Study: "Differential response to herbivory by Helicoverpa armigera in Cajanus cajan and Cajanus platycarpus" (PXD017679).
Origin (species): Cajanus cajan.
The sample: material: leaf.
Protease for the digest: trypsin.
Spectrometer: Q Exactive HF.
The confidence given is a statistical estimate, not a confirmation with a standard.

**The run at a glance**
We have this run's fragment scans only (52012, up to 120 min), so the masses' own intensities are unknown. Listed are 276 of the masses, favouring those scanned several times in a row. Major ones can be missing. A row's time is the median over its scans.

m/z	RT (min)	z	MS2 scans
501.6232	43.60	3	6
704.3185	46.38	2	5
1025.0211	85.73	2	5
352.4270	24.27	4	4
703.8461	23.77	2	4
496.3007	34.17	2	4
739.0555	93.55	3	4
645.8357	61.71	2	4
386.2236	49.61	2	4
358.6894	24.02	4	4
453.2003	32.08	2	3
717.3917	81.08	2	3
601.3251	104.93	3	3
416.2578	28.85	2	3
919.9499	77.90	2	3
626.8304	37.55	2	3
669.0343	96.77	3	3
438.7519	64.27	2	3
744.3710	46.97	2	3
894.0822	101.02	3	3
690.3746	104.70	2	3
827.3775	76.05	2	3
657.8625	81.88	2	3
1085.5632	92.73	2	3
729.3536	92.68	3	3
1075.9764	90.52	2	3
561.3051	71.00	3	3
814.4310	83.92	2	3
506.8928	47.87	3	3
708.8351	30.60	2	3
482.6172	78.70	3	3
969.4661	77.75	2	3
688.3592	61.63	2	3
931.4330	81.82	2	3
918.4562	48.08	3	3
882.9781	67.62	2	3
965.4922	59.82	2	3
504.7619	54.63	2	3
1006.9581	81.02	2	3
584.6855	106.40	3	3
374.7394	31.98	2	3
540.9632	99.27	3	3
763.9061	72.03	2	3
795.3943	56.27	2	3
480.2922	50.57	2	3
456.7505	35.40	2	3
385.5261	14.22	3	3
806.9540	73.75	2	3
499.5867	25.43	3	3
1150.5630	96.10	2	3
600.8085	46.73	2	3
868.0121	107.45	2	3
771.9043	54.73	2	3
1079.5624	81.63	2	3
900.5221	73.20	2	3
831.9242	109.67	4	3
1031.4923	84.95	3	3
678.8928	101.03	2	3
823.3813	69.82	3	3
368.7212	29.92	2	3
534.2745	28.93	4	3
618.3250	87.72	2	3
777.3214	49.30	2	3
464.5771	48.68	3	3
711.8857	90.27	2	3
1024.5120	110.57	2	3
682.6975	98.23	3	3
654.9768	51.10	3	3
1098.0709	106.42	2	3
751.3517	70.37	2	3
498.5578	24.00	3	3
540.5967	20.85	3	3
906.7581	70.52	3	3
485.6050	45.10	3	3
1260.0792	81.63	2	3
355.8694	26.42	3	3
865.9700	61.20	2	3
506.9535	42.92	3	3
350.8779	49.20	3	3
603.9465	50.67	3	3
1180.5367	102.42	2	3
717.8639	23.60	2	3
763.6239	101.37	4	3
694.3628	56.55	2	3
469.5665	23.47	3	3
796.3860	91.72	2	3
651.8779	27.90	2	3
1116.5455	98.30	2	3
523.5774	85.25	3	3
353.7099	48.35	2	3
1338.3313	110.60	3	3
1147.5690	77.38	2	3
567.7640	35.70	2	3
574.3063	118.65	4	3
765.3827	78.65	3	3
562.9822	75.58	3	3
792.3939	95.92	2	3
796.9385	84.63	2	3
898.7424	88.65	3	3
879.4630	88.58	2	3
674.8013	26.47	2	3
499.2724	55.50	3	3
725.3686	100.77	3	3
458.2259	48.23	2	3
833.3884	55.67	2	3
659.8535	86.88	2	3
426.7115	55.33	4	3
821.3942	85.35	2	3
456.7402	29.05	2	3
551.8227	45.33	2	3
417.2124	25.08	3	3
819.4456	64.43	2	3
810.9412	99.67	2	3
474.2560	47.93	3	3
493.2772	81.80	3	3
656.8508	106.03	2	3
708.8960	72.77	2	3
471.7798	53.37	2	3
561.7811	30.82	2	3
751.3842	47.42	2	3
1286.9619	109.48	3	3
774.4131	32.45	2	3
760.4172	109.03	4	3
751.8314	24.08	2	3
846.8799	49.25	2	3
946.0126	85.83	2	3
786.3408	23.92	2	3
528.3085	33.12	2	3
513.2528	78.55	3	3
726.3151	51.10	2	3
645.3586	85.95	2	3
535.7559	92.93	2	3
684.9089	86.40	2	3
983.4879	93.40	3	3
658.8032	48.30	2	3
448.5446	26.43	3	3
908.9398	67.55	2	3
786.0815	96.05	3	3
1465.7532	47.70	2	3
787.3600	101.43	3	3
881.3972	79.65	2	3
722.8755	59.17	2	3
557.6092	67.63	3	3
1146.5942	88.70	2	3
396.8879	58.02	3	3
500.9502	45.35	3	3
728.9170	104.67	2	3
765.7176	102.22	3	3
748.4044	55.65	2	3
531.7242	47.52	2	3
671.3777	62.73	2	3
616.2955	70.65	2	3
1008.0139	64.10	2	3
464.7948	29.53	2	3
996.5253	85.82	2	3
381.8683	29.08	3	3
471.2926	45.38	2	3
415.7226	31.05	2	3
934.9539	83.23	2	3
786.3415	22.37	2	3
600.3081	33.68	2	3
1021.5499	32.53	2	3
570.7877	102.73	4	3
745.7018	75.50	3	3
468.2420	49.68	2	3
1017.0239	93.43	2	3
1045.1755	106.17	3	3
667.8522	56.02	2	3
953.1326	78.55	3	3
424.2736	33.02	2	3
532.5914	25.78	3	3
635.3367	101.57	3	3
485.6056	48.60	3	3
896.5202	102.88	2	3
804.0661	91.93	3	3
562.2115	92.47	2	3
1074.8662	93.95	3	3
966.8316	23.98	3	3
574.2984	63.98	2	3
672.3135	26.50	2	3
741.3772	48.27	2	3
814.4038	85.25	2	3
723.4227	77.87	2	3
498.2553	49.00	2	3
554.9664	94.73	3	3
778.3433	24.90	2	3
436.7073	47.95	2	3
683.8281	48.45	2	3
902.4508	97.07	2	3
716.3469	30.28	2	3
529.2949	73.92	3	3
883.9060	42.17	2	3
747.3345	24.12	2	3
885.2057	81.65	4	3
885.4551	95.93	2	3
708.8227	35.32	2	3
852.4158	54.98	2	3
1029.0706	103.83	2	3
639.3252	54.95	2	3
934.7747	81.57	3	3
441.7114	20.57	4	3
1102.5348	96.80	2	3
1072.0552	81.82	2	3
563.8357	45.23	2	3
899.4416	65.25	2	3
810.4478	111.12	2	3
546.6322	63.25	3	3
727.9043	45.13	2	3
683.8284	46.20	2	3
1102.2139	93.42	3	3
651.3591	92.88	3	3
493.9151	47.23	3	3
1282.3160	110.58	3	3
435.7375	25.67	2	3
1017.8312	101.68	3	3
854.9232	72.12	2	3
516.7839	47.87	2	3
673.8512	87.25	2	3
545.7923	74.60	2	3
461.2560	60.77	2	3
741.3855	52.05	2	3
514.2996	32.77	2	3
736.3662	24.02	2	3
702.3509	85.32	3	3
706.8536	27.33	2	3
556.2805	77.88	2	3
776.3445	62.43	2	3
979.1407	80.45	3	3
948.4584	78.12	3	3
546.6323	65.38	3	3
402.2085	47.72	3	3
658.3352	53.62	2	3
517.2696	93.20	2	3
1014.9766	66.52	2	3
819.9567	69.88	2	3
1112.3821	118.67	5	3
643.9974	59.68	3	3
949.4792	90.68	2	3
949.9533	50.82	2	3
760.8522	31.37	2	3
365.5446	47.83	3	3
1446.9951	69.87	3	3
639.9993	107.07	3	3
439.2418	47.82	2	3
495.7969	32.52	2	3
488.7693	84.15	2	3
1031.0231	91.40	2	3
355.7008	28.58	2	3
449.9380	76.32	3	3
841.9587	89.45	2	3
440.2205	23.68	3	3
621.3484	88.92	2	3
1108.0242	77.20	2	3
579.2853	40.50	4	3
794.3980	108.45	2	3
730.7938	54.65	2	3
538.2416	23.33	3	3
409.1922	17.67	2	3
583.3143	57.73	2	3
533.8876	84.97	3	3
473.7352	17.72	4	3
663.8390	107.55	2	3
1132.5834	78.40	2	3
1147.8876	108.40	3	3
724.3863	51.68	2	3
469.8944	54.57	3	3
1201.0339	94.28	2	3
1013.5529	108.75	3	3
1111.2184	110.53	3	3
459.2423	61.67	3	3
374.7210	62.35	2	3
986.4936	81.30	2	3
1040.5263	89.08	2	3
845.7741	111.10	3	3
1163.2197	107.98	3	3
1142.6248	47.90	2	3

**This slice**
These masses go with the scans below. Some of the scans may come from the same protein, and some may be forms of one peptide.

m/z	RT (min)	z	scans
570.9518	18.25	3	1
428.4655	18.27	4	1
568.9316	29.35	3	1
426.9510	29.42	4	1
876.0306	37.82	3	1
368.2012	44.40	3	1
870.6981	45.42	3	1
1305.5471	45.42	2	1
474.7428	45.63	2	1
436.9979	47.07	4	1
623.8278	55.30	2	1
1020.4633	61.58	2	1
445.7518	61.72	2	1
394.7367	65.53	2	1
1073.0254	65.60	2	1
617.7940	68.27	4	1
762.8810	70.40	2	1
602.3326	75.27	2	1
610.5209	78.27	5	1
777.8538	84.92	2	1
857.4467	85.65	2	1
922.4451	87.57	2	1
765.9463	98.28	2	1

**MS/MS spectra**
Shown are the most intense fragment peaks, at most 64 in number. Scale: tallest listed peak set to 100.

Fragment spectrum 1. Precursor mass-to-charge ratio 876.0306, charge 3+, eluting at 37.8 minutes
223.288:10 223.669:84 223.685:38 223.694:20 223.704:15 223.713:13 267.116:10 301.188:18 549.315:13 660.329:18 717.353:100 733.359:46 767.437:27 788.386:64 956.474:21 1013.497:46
Annotation:
301.188	y3
660.329	y8
717.353	y9
788.386	y10
956.474	y12
1013.497	y13
267.116	a2
Candidate: MYQGAGGDAAGGAM(+15.99)DEDGPAAGSGSGAGPK (very low, 30%) / M(+15.99)YQGAGGDAAGGAMDEDGPAAGSGSGAGPK (very low, 30%)
Protein: Heat shock cognate 70 kDa protein (KK1_021817, A0A151TME6), if the peptide is right

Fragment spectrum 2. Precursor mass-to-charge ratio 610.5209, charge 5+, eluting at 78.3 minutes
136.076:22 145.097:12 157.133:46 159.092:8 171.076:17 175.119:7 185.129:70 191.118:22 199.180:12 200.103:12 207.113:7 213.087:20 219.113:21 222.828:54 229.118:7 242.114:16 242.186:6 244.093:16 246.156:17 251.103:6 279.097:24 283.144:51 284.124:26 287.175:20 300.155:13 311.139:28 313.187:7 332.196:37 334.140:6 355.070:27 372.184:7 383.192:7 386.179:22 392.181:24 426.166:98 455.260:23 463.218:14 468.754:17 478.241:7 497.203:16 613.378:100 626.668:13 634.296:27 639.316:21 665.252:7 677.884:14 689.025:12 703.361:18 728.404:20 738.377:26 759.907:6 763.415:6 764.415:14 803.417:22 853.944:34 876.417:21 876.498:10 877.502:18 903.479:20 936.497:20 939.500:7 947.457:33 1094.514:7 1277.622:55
Annotation:
613.378	y5
728.404	y6
936.497	y8
468.754	y8++
1277.622	y11
639.316	y11++
703.361	y12++
759.907	y13++
803.417	y14++
853.944	y15++
903.479	y16++
689.025	y19+++
185.129	b2
313.187	b3
455.260	b5
738.377	b8
157.133	a2
284.124	internal APD
383.192	internal PDAV
665.252	internal PEDAHD
Candidate: ALQAAPDAVFSTAVTSLKPEDAHDPNRVK (very high, 99%)
Protein: 3-deoxy-manno-octulosonate cytidylyltransferase (KK1_029443, A0A151S253)

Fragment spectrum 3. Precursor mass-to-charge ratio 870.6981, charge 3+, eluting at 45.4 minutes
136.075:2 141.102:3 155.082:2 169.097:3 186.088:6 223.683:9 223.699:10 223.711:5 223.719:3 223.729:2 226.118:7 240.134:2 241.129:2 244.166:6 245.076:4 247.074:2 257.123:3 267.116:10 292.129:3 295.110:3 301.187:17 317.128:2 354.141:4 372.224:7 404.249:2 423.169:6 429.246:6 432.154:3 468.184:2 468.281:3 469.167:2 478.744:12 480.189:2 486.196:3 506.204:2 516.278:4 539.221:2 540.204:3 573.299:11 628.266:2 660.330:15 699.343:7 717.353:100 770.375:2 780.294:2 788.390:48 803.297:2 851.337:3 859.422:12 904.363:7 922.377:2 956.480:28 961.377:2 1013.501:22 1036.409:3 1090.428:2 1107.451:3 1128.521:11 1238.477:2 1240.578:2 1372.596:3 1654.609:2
Annotation:
244.166	y2
301.187	y3
372.224	y4
429.246	y5
516.278	y6
573.299	y7
660.330	y8
717.353	y9
788.390	y10
859.422	y11
956.480	y12
478.744	y12++
1013.501	y13
1128.521	y14
1372.596	y16
295.110	b2
423.169	b3
480.189	b4
780.294	b8
851.337	b9
922.377	b10
1036.409	b12
1107.451	b13
1654.609	b18
699.343	y9-H2O
770.375	y10-H2O
904.363	b10-H2O
961.377	b11-H2O
1090.428	b13-NH3
267.116	a2
141.102	internal PA-CO
155.082	internal GP
169.097	internal PA
186.088	internal QG
226.118	internal GPA
240.134	internal PAA
245.076	internal DE
247.074	internal MD
257.123	internal QGA
292.129	internal YQ
317.128	internal GGAM
136.075	immonium Y
Candidate: MYQGAGGDAAGGAMDEDGPAAGSGSGAGPK (very high, 99%)
Protein: Heat shock cognate 70 kDa protein (KK1_021817, A0A151TME6)

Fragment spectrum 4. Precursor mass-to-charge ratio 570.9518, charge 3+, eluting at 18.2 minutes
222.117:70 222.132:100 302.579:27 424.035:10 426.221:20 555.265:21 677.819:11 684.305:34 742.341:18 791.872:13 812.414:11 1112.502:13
Annotation:
426.221	y3
555.265	y4
684.305	y5
812.414	y6
1112.502	y9
677.819	y11++
742.341	y12++
791.872	y13++
Candidate: KVELEGENKEEHNR (very high, 99%)
Protein: MBD domain-containing protein (KK1_001938, A0A151SLI3)

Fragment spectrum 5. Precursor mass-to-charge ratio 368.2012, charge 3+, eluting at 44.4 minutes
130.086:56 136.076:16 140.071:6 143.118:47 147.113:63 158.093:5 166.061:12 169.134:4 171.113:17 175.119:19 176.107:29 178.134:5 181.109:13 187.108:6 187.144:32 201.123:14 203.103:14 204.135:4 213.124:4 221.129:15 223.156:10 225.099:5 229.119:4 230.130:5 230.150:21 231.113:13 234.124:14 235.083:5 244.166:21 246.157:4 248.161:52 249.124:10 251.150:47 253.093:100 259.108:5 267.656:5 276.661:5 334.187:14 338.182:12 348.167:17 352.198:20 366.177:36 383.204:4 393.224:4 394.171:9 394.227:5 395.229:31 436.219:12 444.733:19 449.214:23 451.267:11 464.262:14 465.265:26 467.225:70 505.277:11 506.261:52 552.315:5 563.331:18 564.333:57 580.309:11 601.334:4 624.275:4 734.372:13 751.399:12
Annotation:
147.113	y1
248.161	y2
395.229	y3
751.399	y6
444.733	y7++
352.198	b3
467.225	b4
580.309	b5
130.086	y1-NH3
230.150	y2-H2O
505.277	y4-H2O
506.261	y4-NH3
734.372	y6-NH3
436.219	y7-NH3++
334.187	b3-H2O
449.214	b4-H2O
187.144	a2
552.315	a5
201.123	internal DI-CO
221.129	internal FT-CO
223.156	internal LH-CO
225.099	internal HD-CO
229.119	internal DI
231.113	internal FT-H2O
249.124	internal FT
251.150	internal LH
253.093	internal HD
366.177	internal LHD
Candidate: TLHDIQFTK (very high, 99%)
Protein: Carbamoyl-phosphate synthase large chain (KK1_014037, A0A151SV23)

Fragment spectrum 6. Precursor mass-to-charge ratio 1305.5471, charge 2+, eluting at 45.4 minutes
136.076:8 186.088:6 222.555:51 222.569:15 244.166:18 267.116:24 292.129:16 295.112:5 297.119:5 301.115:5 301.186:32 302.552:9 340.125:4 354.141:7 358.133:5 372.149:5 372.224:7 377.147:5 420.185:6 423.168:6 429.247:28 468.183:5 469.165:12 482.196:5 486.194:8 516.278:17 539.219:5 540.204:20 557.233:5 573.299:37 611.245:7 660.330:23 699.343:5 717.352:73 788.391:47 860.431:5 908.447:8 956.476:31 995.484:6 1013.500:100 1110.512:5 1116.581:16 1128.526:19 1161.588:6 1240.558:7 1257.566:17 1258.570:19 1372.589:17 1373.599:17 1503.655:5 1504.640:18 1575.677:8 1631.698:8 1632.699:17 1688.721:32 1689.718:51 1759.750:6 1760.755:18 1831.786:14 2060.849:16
Same neutral mass as scan 3, at another charge and at about the same time. Recurring here: that scan's y7, y8, y9, y10, y12, y13, y14 and y16.
Annotation:
244.166	y2
301.186	y3
372.224	y4
429.247	y5
516.278	y6
573.299	y7
660.330	y8
717.352	y9
788.391	y10
956.476	y12
1013.500	y13
1128.526	y14
1257.566	y15
1372.589	y16
1503.655	y17
1631.698	y19
1688.721	y20
1759.750	y21
295.112	b2
423.168	b3
699.343	y9-H2O
995.484	y13-H2O
1110.512	y14-H2O
1240.558	y15-NH3
267.116	a2
186.088	internal QG
292.129	internal YQ
301.115	internal AGGD
420.185	internal YQGA
136.076	immonium Y
1258.570	y15 M+1
1373.599	y16 M+1
1689.718	y20 M+1
Candidate: MYQGAGGDAAGGAMDEDGPAAGSGSGAGPK (very high, 99%)
Protein: Heat shock cognate 70 kDa protein (KK1_021817, A0A151TME6)

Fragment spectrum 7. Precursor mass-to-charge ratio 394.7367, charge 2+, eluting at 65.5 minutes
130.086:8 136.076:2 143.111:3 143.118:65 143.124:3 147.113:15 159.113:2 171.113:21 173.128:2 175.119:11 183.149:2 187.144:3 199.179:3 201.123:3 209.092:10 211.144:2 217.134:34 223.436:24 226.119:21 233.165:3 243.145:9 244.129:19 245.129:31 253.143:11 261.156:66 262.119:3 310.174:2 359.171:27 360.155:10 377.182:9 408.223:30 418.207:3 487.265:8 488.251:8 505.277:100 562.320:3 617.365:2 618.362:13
Annotation:
147.113	y1
261.156	y2
408.223	y3
505.277	y4
253.143	y4++
618.362	y5
171.113	b2
130.086	y1-NH3
243.145	y2-H2O
244.129	y2-NH3
487.265	y4-H2O
488.251	y4-NH3
143.118	a2
183.149	internal IP-CO
211.144	internal IP
217.134	internal PF-CO
245.129	internal PF
262.119	internal FN
359.171	internal PFN
Candidate: GLIPFNK (very high, 99%)
Protein: 3-deoxy-manno-octulosonate cytidylyltransferase (KK1_029443, A0A151S253)

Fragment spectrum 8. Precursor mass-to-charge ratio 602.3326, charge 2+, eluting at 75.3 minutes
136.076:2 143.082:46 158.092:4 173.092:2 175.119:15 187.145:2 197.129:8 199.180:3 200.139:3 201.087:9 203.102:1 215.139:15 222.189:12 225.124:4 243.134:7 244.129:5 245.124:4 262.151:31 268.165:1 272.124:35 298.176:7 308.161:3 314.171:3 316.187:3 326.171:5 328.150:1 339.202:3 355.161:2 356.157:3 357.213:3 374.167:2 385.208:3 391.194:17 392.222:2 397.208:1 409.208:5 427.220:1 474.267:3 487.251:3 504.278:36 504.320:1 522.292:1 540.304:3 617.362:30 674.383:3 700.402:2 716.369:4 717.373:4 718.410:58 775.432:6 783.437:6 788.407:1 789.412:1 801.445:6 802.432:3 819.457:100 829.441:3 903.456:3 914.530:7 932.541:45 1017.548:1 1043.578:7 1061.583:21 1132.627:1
Annotation:
932.541	y8
1132.627	y10
201.087	b2
272.124	b3
829.441	b8
357.213	y3-H2O
914.530	y8-H2O
355.161	b4-H2O
173.092	a2
244.129	a3
801.445	a8
Candidate: AEATTNKLVEK (very low, 35%) / IGELTSVLESR (very low, 15%)
Protein: Anthocyanin 5-aromatic acyltransferase (KK1_035122, A0A151RLM3), if the peptide is right

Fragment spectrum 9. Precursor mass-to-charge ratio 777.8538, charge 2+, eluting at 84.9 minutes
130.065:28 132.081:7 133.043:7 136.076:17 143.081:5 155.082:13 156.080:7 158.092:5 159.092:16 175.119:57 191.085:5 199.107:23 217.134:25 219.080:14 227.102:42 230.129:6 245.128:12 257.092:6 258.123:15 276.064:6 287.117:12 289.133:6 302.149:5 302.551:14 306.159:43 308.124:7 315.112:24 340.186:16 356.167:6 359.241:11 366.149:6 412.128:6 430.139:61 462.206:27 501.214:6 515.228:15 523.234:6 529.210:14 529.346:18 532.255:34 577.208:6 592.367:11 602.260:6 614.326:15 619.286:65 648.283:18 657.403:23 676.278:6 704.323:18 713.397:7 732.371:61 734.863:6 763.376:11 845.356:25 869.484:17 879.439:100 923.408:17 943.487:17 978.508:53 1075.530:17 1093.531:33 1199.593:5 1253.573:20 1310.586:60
Annotation:
175.119	y1
306.159	y2
532.255	y4
619.286	y5
732.371	y6
879.439	y7
978.508	y8
1093.531	y9
1253.573	y10
1310.586	y11
704.323	y12++
245.128	b2
302.149	b3
577.208	b5
676.278	b6
158.092	y1-NH3
289.133	y2-NH3
515.228	y4-NH3
602.260	y5-NH3
1075.530	y9-H2O
217.134	a2
648.283	a6
155.082	internal PG
199.107	internal PE-CO
227.102	internal PE
276.064	internal C(+57.02)D
315.112	internal PGC(+57.02)
430.139	internal PGC(+57.02)D
529.210	internal PGC(+57.02)DV
133.043	immonium C(cam)
Candidate: FPGC(+57.02)DVFLSPEMR (high, 90%)
Protein: Carbamoyl-phosphate synthase large chain (KK1_014037, A0A151SV23)

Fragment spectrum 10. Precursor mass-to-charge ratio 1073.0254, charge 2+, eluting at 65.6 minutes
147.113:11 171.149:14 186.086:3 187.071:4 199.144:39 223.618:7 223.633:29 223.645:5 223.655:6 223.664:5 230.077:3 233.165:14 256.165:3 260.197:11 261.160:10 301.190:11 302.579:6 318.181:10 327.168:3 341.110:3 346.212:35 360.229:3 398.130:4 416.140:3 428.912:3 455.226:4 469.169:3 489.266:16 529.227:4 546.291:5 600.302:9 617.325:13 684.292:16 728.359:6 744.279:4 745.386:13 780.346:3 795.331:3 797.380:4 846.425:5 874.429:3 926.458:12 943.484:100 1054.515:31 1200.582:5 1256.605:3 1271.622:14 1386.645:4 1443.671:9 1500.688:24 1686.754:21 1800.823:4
Annotation:
147.113	y1
260.197	y2
489.266	y4
617.325	y5
745.386	y6
846.425	y7
943.484	y8
1200.582	y10
1271.622	y11
1386.645	y12
1443.671	y13
1500.688	y14
1686.754	y16
199.144	b2
346.212	b3
874.429	b9
600.302	y5-NH3
728.359	y6-NH3
926.458	y8-NH3
1054.515	y9-NH3
171.149	a2
187.071	internal GE
230.077	internal ND
233.165	internal FL-CO
261.160	internal FL
318.181	internal FLG
327.168	internal QPT
360.229	internal VFL
455.226	internal QPTQ
684.292	internal PTQQND
Candidate: VVFLGEGGDAEQPTQQNDLK (very high, 99%)
Protein: Single-stranded DNA-binding protein, mitochondrial (KK1_001862, A0A151SLF2)

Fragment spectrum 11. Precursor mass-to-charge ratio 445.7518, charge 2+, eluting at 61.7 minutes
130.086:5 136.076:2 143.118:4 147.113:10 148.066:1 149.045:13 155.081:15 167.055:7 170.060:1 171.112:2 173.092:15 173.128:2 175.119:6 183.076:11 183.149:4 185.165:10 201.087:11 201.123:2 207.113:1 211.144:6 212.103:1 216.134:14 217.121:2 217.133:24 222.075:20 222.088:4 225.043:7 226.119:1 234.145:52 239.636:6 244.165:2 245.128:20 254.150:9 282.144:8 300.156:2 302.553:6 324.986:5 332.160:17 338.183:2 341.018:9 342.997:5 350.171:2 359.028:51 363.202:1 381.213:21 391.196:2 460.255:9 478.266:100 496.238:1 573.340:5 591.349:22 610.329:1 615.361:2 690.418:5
Annotation:
147.113	y1
234.145	y2
381.213	y3
478.266	y4
239.636	y4++
591.349	y5
690.418	y6
201.087	b2
300.156	b3
130.086	y1-NH3
216.134	y2-H2O
217.121	y2-NH3
363.202	y3-H2O
460.255	y4-H2O
573.340	y5-H2O
183.076	b2-H2O
282.144	b3-H2O
173.092	a2
143.118	internal AV-CO
171.112	internal AV
183.149	internal LP-CO
211.144	internal LP
217.133	internal PF-CO
245.128	internal PF
332.160	internal PFS
Candidate: EAVLPFSK (very high, 99%)
Protein: Carbamoyl-phosphate synthase large chain (KK1_014037, A0A151SV23)

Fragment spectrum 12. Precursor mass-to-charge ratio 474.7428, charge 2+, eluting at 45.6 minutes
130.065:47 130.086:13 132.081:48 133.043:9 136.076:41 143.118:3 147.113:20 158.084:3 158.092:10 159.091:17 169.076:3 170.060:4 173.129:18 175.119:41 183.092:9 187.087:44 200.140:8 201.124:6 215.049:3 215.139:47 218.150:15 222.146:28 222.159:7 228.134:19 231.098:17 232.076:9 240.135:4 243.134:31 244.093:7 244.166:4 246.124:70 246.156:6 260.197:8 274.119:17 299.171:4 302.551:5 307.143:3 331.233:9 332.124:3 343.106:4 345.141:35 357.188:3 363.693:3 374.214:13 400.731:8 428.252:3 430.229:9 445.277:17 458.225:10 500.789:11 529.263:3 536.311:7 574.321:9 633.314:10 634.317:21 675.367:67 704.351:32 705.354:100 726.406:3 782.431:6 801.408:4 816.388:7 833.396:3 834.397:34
Annotation:
147.113	y1
218.150	y2
331.233	y3
445.277	y4
574.321	y5
675.367	y6
274.119	b2
130.086	y1-NH3
200.140	y2-H2O
201.124	y2-NH3
428.252	y4-NH3
246.124	a2
299.171	internal NLA
345.141	internal TEN
458.225	internal TENL
159.091	immonium W
Candidate: SWTENLAK (high, 95%)
Protein: Carbamoyl-phosphate synthase large chain (KK1_014037, A0A151SV23)

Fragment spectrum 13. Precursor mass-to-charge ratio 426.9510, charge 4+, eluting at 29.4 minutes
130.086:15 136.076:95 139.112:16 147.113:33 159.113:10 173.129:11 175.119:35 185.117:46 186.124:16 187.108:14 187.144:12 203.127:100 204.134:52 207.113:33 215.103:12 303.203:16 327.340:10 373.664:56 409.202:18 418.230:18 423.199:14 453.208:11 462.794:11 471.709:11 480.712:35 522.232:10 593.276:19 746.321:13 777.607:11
Annotation:
147.113	y1
204.134	y2
303.203	y3
418.230	y4
215.103	b2
746.321	b7
373.664	b7++
423.199	b8++
480.712	b9++
130.086	y1-NH3
186.124	y2-H2O
471.709	b9-H2O++
522.232	b10-H2O++
187.108	a2
Candidate: VDHEAHGVDTPEDVGK (very high, 99%)
Protein: 3-deoxy-manno-octulosonate cytidylyltransferase (KK1_029443, A0A151S253)

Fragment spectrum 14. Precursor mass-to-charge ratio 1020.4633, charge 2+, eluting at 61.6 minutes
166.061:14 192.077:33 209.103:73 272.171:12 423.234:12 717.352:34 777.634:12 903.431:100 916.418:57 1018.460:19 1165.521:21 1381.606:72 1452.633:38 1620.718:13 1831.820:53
Annotation:
272.171	y2
717.352	y7
903.431	y8
1018.460	y9
1165.521	y10
1381.606	y12
1452.633	y13
1620.718	y15
1831.820	y18
916.418	y18++
209.103	b2
Candidate: AHPGGPAASEFDWGTGETPR (high, 90%)
Protein: MBD domain-containing protein (KK1_001938, A0A151SLI3)

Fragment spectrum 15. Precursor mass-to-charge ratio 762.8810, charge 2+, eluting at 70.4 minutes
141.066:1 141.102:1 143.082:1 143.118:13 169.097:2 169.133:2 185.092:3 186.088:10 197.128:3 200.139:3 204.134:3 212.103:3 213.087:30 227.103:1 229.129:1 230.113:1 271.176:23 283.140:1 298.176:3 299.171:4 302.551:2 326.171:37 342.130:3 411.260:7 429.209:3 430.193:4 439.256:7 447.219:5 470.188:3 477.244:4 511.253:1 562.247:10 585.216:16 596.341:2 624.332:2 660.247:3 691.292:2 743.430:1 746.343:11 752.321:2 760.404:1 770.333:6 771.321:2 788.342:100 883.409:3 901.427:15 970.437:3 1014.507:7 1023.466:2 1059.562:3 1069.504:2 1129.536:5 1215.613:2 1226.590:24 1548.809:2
Annotation:
204.134	y2
447.219	y4
562.247	y5
691.292	y6
788.342	y7
901.427	y8
1014.507	y9
1129.536	y10
1226.590	y11
186.088	b3
299.171	b4
511.253	b6
624.332	b7
429.209	y4-H2O
430.193	y4-NH3
770.333	y7-H2O
771.321	y7-NH3
883.409	y8-H2O
271.176	a4
596.341	a7
185.092	internal PD-CO
213.087	internal PD
227.103	internal PE
326.171	internal IPD
342.130	internal PED
439.256	internal IPDI
470.188	internal PEDQ
585.216	internal PEDQD
Candidate: AGGIPDIIPEDQDGK (very high, 99%)
Protein: Glycosyltransferase MJ1607 (KK1_021052, A0A151UBU9)

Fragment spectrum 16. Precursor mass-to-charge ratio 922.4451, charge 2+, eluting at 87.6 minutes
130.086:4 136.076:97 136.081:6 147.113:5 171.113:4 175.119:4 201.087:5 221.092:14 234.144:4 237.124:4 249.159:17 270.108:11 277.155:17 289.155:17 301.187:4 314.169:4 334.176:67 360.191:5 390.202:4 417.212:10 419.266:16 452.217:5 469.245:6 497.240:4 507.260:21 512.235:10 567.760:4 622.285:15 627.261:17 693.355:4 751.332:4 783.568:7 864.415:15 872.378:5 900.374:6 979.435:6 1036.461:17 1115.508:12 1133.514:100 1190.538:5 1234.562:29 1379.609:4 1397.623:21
Annotation:
147.113	y1
234.144	y2
507.260	y4
622.285	y5
751.332	y6
864.415	y7
979.435	y8
1036.461	y9
1133.514	y10
1234.562	y11
1397.623	y12
171.113	b2
334.176	b3
130.086	y1-NH3
1115.508	y10-H2O
1379.609	y12-H2O
693.355	b6-H2O
221.092	internal GY
249.159	internal YL-CO
270.108	internal PGD
277.155	internal YL
497.240	internal GYLY
512.235	internal PGDLE
627.261	internal PGDLED
136.076	immonium Y
Candidate: IGYLYTPGDLEDC(+57.02)LSK (very high, 99%)
Protein: Glycosyltransferase MJ1607 (KK1_021052, A0A151UBU9)

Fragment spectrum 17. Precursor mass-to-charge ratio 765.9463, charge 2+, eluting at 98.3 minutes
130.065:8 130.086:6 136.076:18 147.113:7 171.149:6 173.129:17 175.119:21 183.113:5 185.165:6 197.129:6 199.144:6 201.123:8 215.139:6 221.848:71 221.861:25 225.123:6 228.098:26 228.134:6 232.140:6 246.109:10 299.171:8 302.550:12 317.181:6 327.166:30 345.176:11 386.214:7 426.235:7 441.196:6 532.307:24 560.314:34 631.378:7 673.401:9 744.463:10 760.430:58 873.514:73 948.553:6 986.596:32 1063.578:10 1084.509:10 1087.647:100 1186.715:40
Annotation:
175.119	y1
560.314	y6
673.401	y7
760.430	y8
873.514	y9
986.596	y10
1087.647	y11
1186.715	y12
246.109	b3
345.176	b4
228.098	b3-H2O
327.166	b4-H2O
426.235	b5-H2O
317.181	a4
171.149	internal VV-CO
173.129	internal TV-CO
183.113	internal TV-H2O
197.129	internal TL-H2O
199.144	internal VV
201.123	internal TV
215.139	internal TL
228.134	internal GGI
Candidate: SGTVVTLLSLGTGGIR (very high, 99%)
Protein: Single-stranded DNA-binding protein, mitochondrial (KK1_001862, A0A151SLF2)

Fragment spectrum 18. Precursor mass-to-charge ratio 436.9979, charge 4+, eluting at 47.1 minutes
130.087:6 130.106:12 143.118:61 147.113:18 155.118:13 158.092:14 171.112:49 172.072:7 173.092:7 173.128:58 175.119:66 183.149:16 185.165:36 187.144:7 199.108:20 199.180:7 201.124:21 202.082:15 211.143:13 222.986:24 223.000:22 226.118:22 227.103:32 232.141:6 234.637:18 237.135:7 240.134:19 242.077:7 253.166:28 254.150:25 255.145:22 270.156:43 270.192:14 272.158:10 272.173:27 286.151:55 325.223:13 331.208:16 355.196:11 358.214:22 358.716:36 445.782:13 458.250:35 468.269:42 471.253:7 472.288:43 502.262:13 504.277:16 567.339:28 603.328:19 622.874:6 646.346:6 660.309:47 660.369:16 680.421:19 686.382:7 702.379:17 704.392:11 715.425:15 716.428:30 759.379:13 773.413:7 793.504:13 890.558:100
Annotation:
175.119	y1
232.141	y2
331.208	y3
468.269	y4
234.637	y4++
567.339	y5
680.421	y6
793.504	y7
890.558	y8
445.782	y8++
622.874	y11++
201.124	b2
158.092	y1-NH3
173.128	a2
355.196	internal PEK
Candidate: LSNGEPEKPLIVHVGR (very high, 99%)
Protein: Glycosyltransferase MJ1607 (KK1_021052, A0A151UBU9)

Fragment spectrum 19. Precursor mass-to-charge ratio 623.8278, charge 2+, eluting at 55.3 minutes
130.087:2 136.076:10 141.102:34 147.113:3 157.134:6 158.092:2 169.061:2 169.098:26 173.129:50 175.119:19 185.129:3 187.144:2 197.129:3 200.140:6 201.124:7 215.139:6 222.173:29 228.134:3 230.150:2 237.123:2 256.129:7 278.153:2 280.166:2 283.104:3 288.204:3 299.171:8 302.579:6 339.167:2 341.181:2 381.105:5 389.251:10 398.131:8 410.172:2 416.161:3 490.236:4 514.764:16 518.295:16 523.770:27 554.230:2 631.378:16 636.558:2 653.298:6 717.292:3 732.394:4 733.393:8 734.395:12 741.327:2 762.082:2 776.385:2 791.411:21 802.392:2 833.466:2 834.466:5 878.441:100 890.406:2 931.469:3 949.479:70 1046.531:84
Annotation:
175.119	y1
288.204	y2
389.251	y3
518.295	y4
631.378	y5
791.411	y6
878.441	y7
949.479	y8
1046.531	y9
523.770	y9++
201.124	b2
158.092	y1-NH3
931.469	y8-H2O
514.764	y9-H2O++
280.166	b3-H2O
173.129	a2
141.102	internal PA-CO
169.098	internal PA
187.144	internal TI-CO
197.129	internal VP
215.139	internal TI
256.129	internal PAS
416.161	internal PASC(+57.02)
Candidate: TVPASC(+57.02)LETIR (very high, 99%)
Protein: Carbamoyl-phosphate synthase large chain (KK1_014037, A0A151SV23)

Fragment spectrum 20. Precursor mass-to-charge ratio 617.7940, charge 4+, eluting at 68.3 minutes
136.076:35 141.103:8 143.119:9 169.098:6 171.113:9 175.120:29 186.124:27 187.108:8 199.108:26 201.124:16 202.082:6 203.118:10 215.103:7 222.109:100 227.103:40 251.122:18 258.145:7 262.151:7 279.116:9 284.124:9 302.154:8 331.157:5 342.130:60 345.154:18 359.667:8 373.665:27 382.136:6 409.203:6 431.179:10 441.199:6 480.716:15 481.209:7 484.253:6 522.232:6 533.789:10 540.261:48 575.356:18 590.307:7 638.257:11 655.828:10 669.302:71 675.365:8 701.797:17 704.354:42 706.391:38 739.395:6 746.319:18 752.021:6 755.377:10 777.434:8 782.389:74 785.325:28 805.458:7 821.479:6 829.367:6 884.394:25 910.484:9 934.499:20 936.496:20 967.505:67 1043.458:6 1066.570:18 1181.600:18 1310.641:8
Relative to scan 13, the neutral mass is about 763.37 Da heavier. Recurring here: scan 13's b2, b7, b7++ and b9++. Shifted by that mass: scan 13's y1 to 910.484 (y7 here), y2 to 967.505 (y8 here), y3 to 1066.570 (y9 here), y4 to 1181.600 (y10 here).
Annotation:
175.120	y1
540.261	y4
669.302	y5
782.389	y6
910.484	y7
967.505	y8
484.253	y8++
1066.570	y9
533.789	y9++
1181.600	y10
1310.641	y11
655.828	y11++
704.354	y12++
752.021	y20+++
215.103	b2
481.209	b4
345.154	b6++
746.319	b7
373.665	b7++
480.716	b9++
701.797	b13++
1043.458	b10-H2O
522.232	b10-H2O++
187.108	a2
171.113	internal TP-CO
186.124	internal GK
199.108	internal TP
227.103	internal PE
251.122	internal FM-CO
279.116	internal FM
342.130	internal PED
382.136	internal DHE
441.199	internal PEDV
Candidate: VDHEAHGVDTPEDVGKIESFMR (very high, 99%)
Protein: 3-deoxy-manno-octulosonate cytidylyltransferase (KK1_029443, A0A151S253)

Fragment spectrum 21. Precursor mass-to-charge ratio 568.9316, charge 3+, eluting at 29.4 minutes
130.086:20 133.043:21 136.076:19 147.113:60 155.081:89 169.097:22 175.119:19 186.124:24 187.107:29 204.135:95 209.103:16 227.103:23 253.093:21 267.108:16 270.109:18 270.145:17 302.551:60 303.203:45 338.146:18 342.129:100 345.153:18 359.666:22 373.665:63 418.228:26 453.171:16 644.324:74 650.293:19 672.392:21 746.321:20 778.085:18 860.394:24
Same neutral mass as scan 13, at another charge and at about the same time. Shared peaks include that scan's b7, b7++, y1, y2, y3 and y4.
Annotation:
147.113	y1
204.135	y2
303.203	y3
418.228	y4
644.324	y6
860.394	y8
345.153	b6++
746.321	b7
373.665	b7++
130.086	y1-NH3
186.124	y2-H2O
187.107	a2
209.103	internal AH
227.103	internal PE
253.093	internal DH
267.108	internal HE
338.146	internal HEA
342.129	internal PED
453.171	internal DHEA
Candidate: VDHEAHGVDTPEDVGK (very high, 99%)
Protein: 3-deoxy-manno-octulosonate cytidylyltransferase (KK1_029443, A0A151S253)

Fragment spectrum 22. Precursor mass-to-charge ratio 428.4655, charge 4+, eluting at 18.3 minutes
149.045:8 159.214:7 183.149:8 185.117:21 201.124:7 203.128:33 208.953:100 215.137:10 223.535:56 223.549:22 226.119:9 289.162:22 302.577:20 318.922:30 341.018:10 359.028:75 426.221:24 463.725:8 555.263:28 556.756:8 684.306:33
Same neutral mass as scan 4, in a different charge state and at about the same time. Shared peaks include scan 4's y3, y4 and y5.
Annotation:
289.162	y2
426.221	y3
555.263	y4
684.306	y5
463.725	y7++
556.756	y9++
Candidate: KVELEGENKEEHNR (high, 90%)
Protein: MBD domain-containing protein (KK1_001938, A0A151SLI3)

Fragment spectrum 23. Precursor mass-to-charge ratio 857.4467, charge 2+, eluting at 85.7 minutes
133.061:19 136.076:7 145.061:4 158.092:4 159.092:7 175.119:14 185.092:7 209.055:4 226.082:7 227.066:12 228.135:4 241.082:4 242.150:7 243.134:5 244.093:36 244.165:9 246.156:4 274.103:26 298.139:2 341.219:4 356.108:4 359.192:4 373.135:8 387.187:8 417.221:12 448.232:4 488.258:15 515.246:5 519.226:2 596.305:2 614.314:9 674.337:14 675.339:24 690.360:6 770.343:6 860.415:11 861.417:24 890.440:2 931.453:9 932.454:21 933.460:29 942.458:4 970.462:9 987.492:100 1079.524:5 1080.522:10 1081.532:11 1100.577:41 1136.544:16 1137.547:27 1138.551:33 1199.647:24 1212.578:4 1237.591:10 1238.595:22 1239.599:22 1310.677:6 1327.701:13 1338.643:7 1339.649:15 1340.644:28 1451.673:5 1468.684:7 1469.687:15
Annotation: no assignments
Candidate: unidentified

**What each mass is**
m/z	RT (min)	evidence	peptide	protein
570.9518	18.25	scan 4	KVELEGENKEEHNR	MBD domain-containing protein (A0A151SLI3)
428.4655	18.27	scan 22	KVELEGENKEEHNR	MBD domain-containing protein (A0A151SLI3)
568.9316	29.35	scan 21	VDHEAHGVDTPEDVGK	3-deoxy-manno-octulosonate cytidylyltransferase (A0A151S253)
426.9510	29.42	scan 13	VDHEAHGVDTPEDVGK	3-deoxy-manno-octulosonate cytidylyltransferase (A0A151S253)
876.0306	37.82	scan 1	MYQGAGGDAAGGAM(+15.99)DEDGPAAGSGSGAGPK (only a guess)	Heat shock cognate 70 kDa protein (A0A151TME6), if the peptide is right
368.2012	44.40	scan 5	TLHDIQFTK	Carbamoyl-phosphate synthase large chain (A0A151SV23)
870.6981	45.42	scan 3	MYQGAGGDAAGGAMDEDGPAAGSGSGAGPK	Heat shock cognate 70 kDa protein (A0A151TME6)
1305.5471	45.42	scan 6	MYQGAGGDAAGGAMDEDGPAAGSGSGAGPK	Heat shock cognate 70 kDa protein (A0A151TME6)
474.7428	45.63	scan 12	SWTENLAK	Carbamoyl-phosphate synthase large chain (A0A151SV23)
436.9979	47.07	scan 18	LSNGEPEKPLIVHVGR	Glycosyltransferase MJ1607 (A0A151UBU9)
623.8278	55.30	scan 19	TVPASC(+57.02)LETIR	Carbamoyl-phosphate synthase large chain (A0A151SV23)
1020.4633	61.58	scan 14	AHPGGPAASEFDWGTGETPR	MBD domain-containing protein (A0A151SLI3)
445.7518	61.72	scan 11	EAVLPFSK	Carbamoyl-phosphate synthase large chain (A0A151SV23)
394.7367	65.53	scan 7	GLIPFNK	3-deoxy-manno-octulosonate cytidylyltransferase (A0A151S253)
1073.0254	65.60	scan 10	VVFLGEGGDAEQPTQQNDLK	Single-stranded DNA-binding protein, mitochondrial (A0A151SLF2)
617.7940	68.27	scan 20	VDHEAHGVDTPEDVGKIESFMR	3-deoxy-manno-octulosonate cytidylyltransferase (A0A151S253)
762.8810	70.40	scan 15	AGGIPDIIPEDQDGK	Glycosyltransferase MJ1607 (A0A151UBU9)
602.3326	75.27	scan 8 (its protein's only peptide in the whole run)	AEATTNKLVEK (only a guess)	Anthocyanin 5-aromatic acyltransferase (A0A151RLM3), if the peptide is right (rests on one peptide)
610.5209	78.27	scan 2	ALQAAPDAVFSTAVTSLKPEDAHDPNRVK	3-deoxy-manno-octulosonate cytidylyltransferase (A0A151S253)
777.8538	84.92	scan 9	FPGC(+57.02)DVFLSPEMR	Carbamoyl-phosphate synthase large chain (A0A151SV23)
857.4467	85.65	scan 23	not assigned	-
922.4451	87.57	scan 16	IGYLYTPGDLEDC(+57.02)LSK	Glycosyltransferase MJ1607 (A0A151UBU9)
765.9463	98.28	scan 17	SGTVVTLLSLGTGGIR	Single-stranded DNA-binding protein, mitochondrial (A0A151SLF2)

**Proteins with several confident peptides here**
- Scans 2, 7, 13, 20 and 21: 4 peptides of 3-deoxy-manno-octulosonate cytidylyltransferase (KK1_029443, A0A151S253). These scans cover residues 175-203, 218-224 and 282-303 of its 308 residues.
- Scans 4, 14 and 22: 2 peptides of MBD domain-containing protein (KK1_001938, A0A151SLI3). These scans cover residues 36-55 and 204-217 of its 248 residues.
- Scans 5, 9, 11, 12 and 19: 5 peptides of Carbamoyl-phosphate synthase large chain (KK1_014037, A0A151SV23). These scans cover residues 802-820, 876-884 and 895-915 of its 1081 residues.
- Scans 10 and 17: 2 peptides of Single-stranded DNA-binding protein, mitochondrial (KK1_001862, A0A151SLF2). These scans cover residues 89-104 and 183-202 of its 207 residues.
- Scans 15, 16 and 18: 3 peptides of Glycosyltransferase MJ1607 (KK1_021052, A0A151UBU9). These scans cover residues 230-245 and 337-367 of its 442 residues.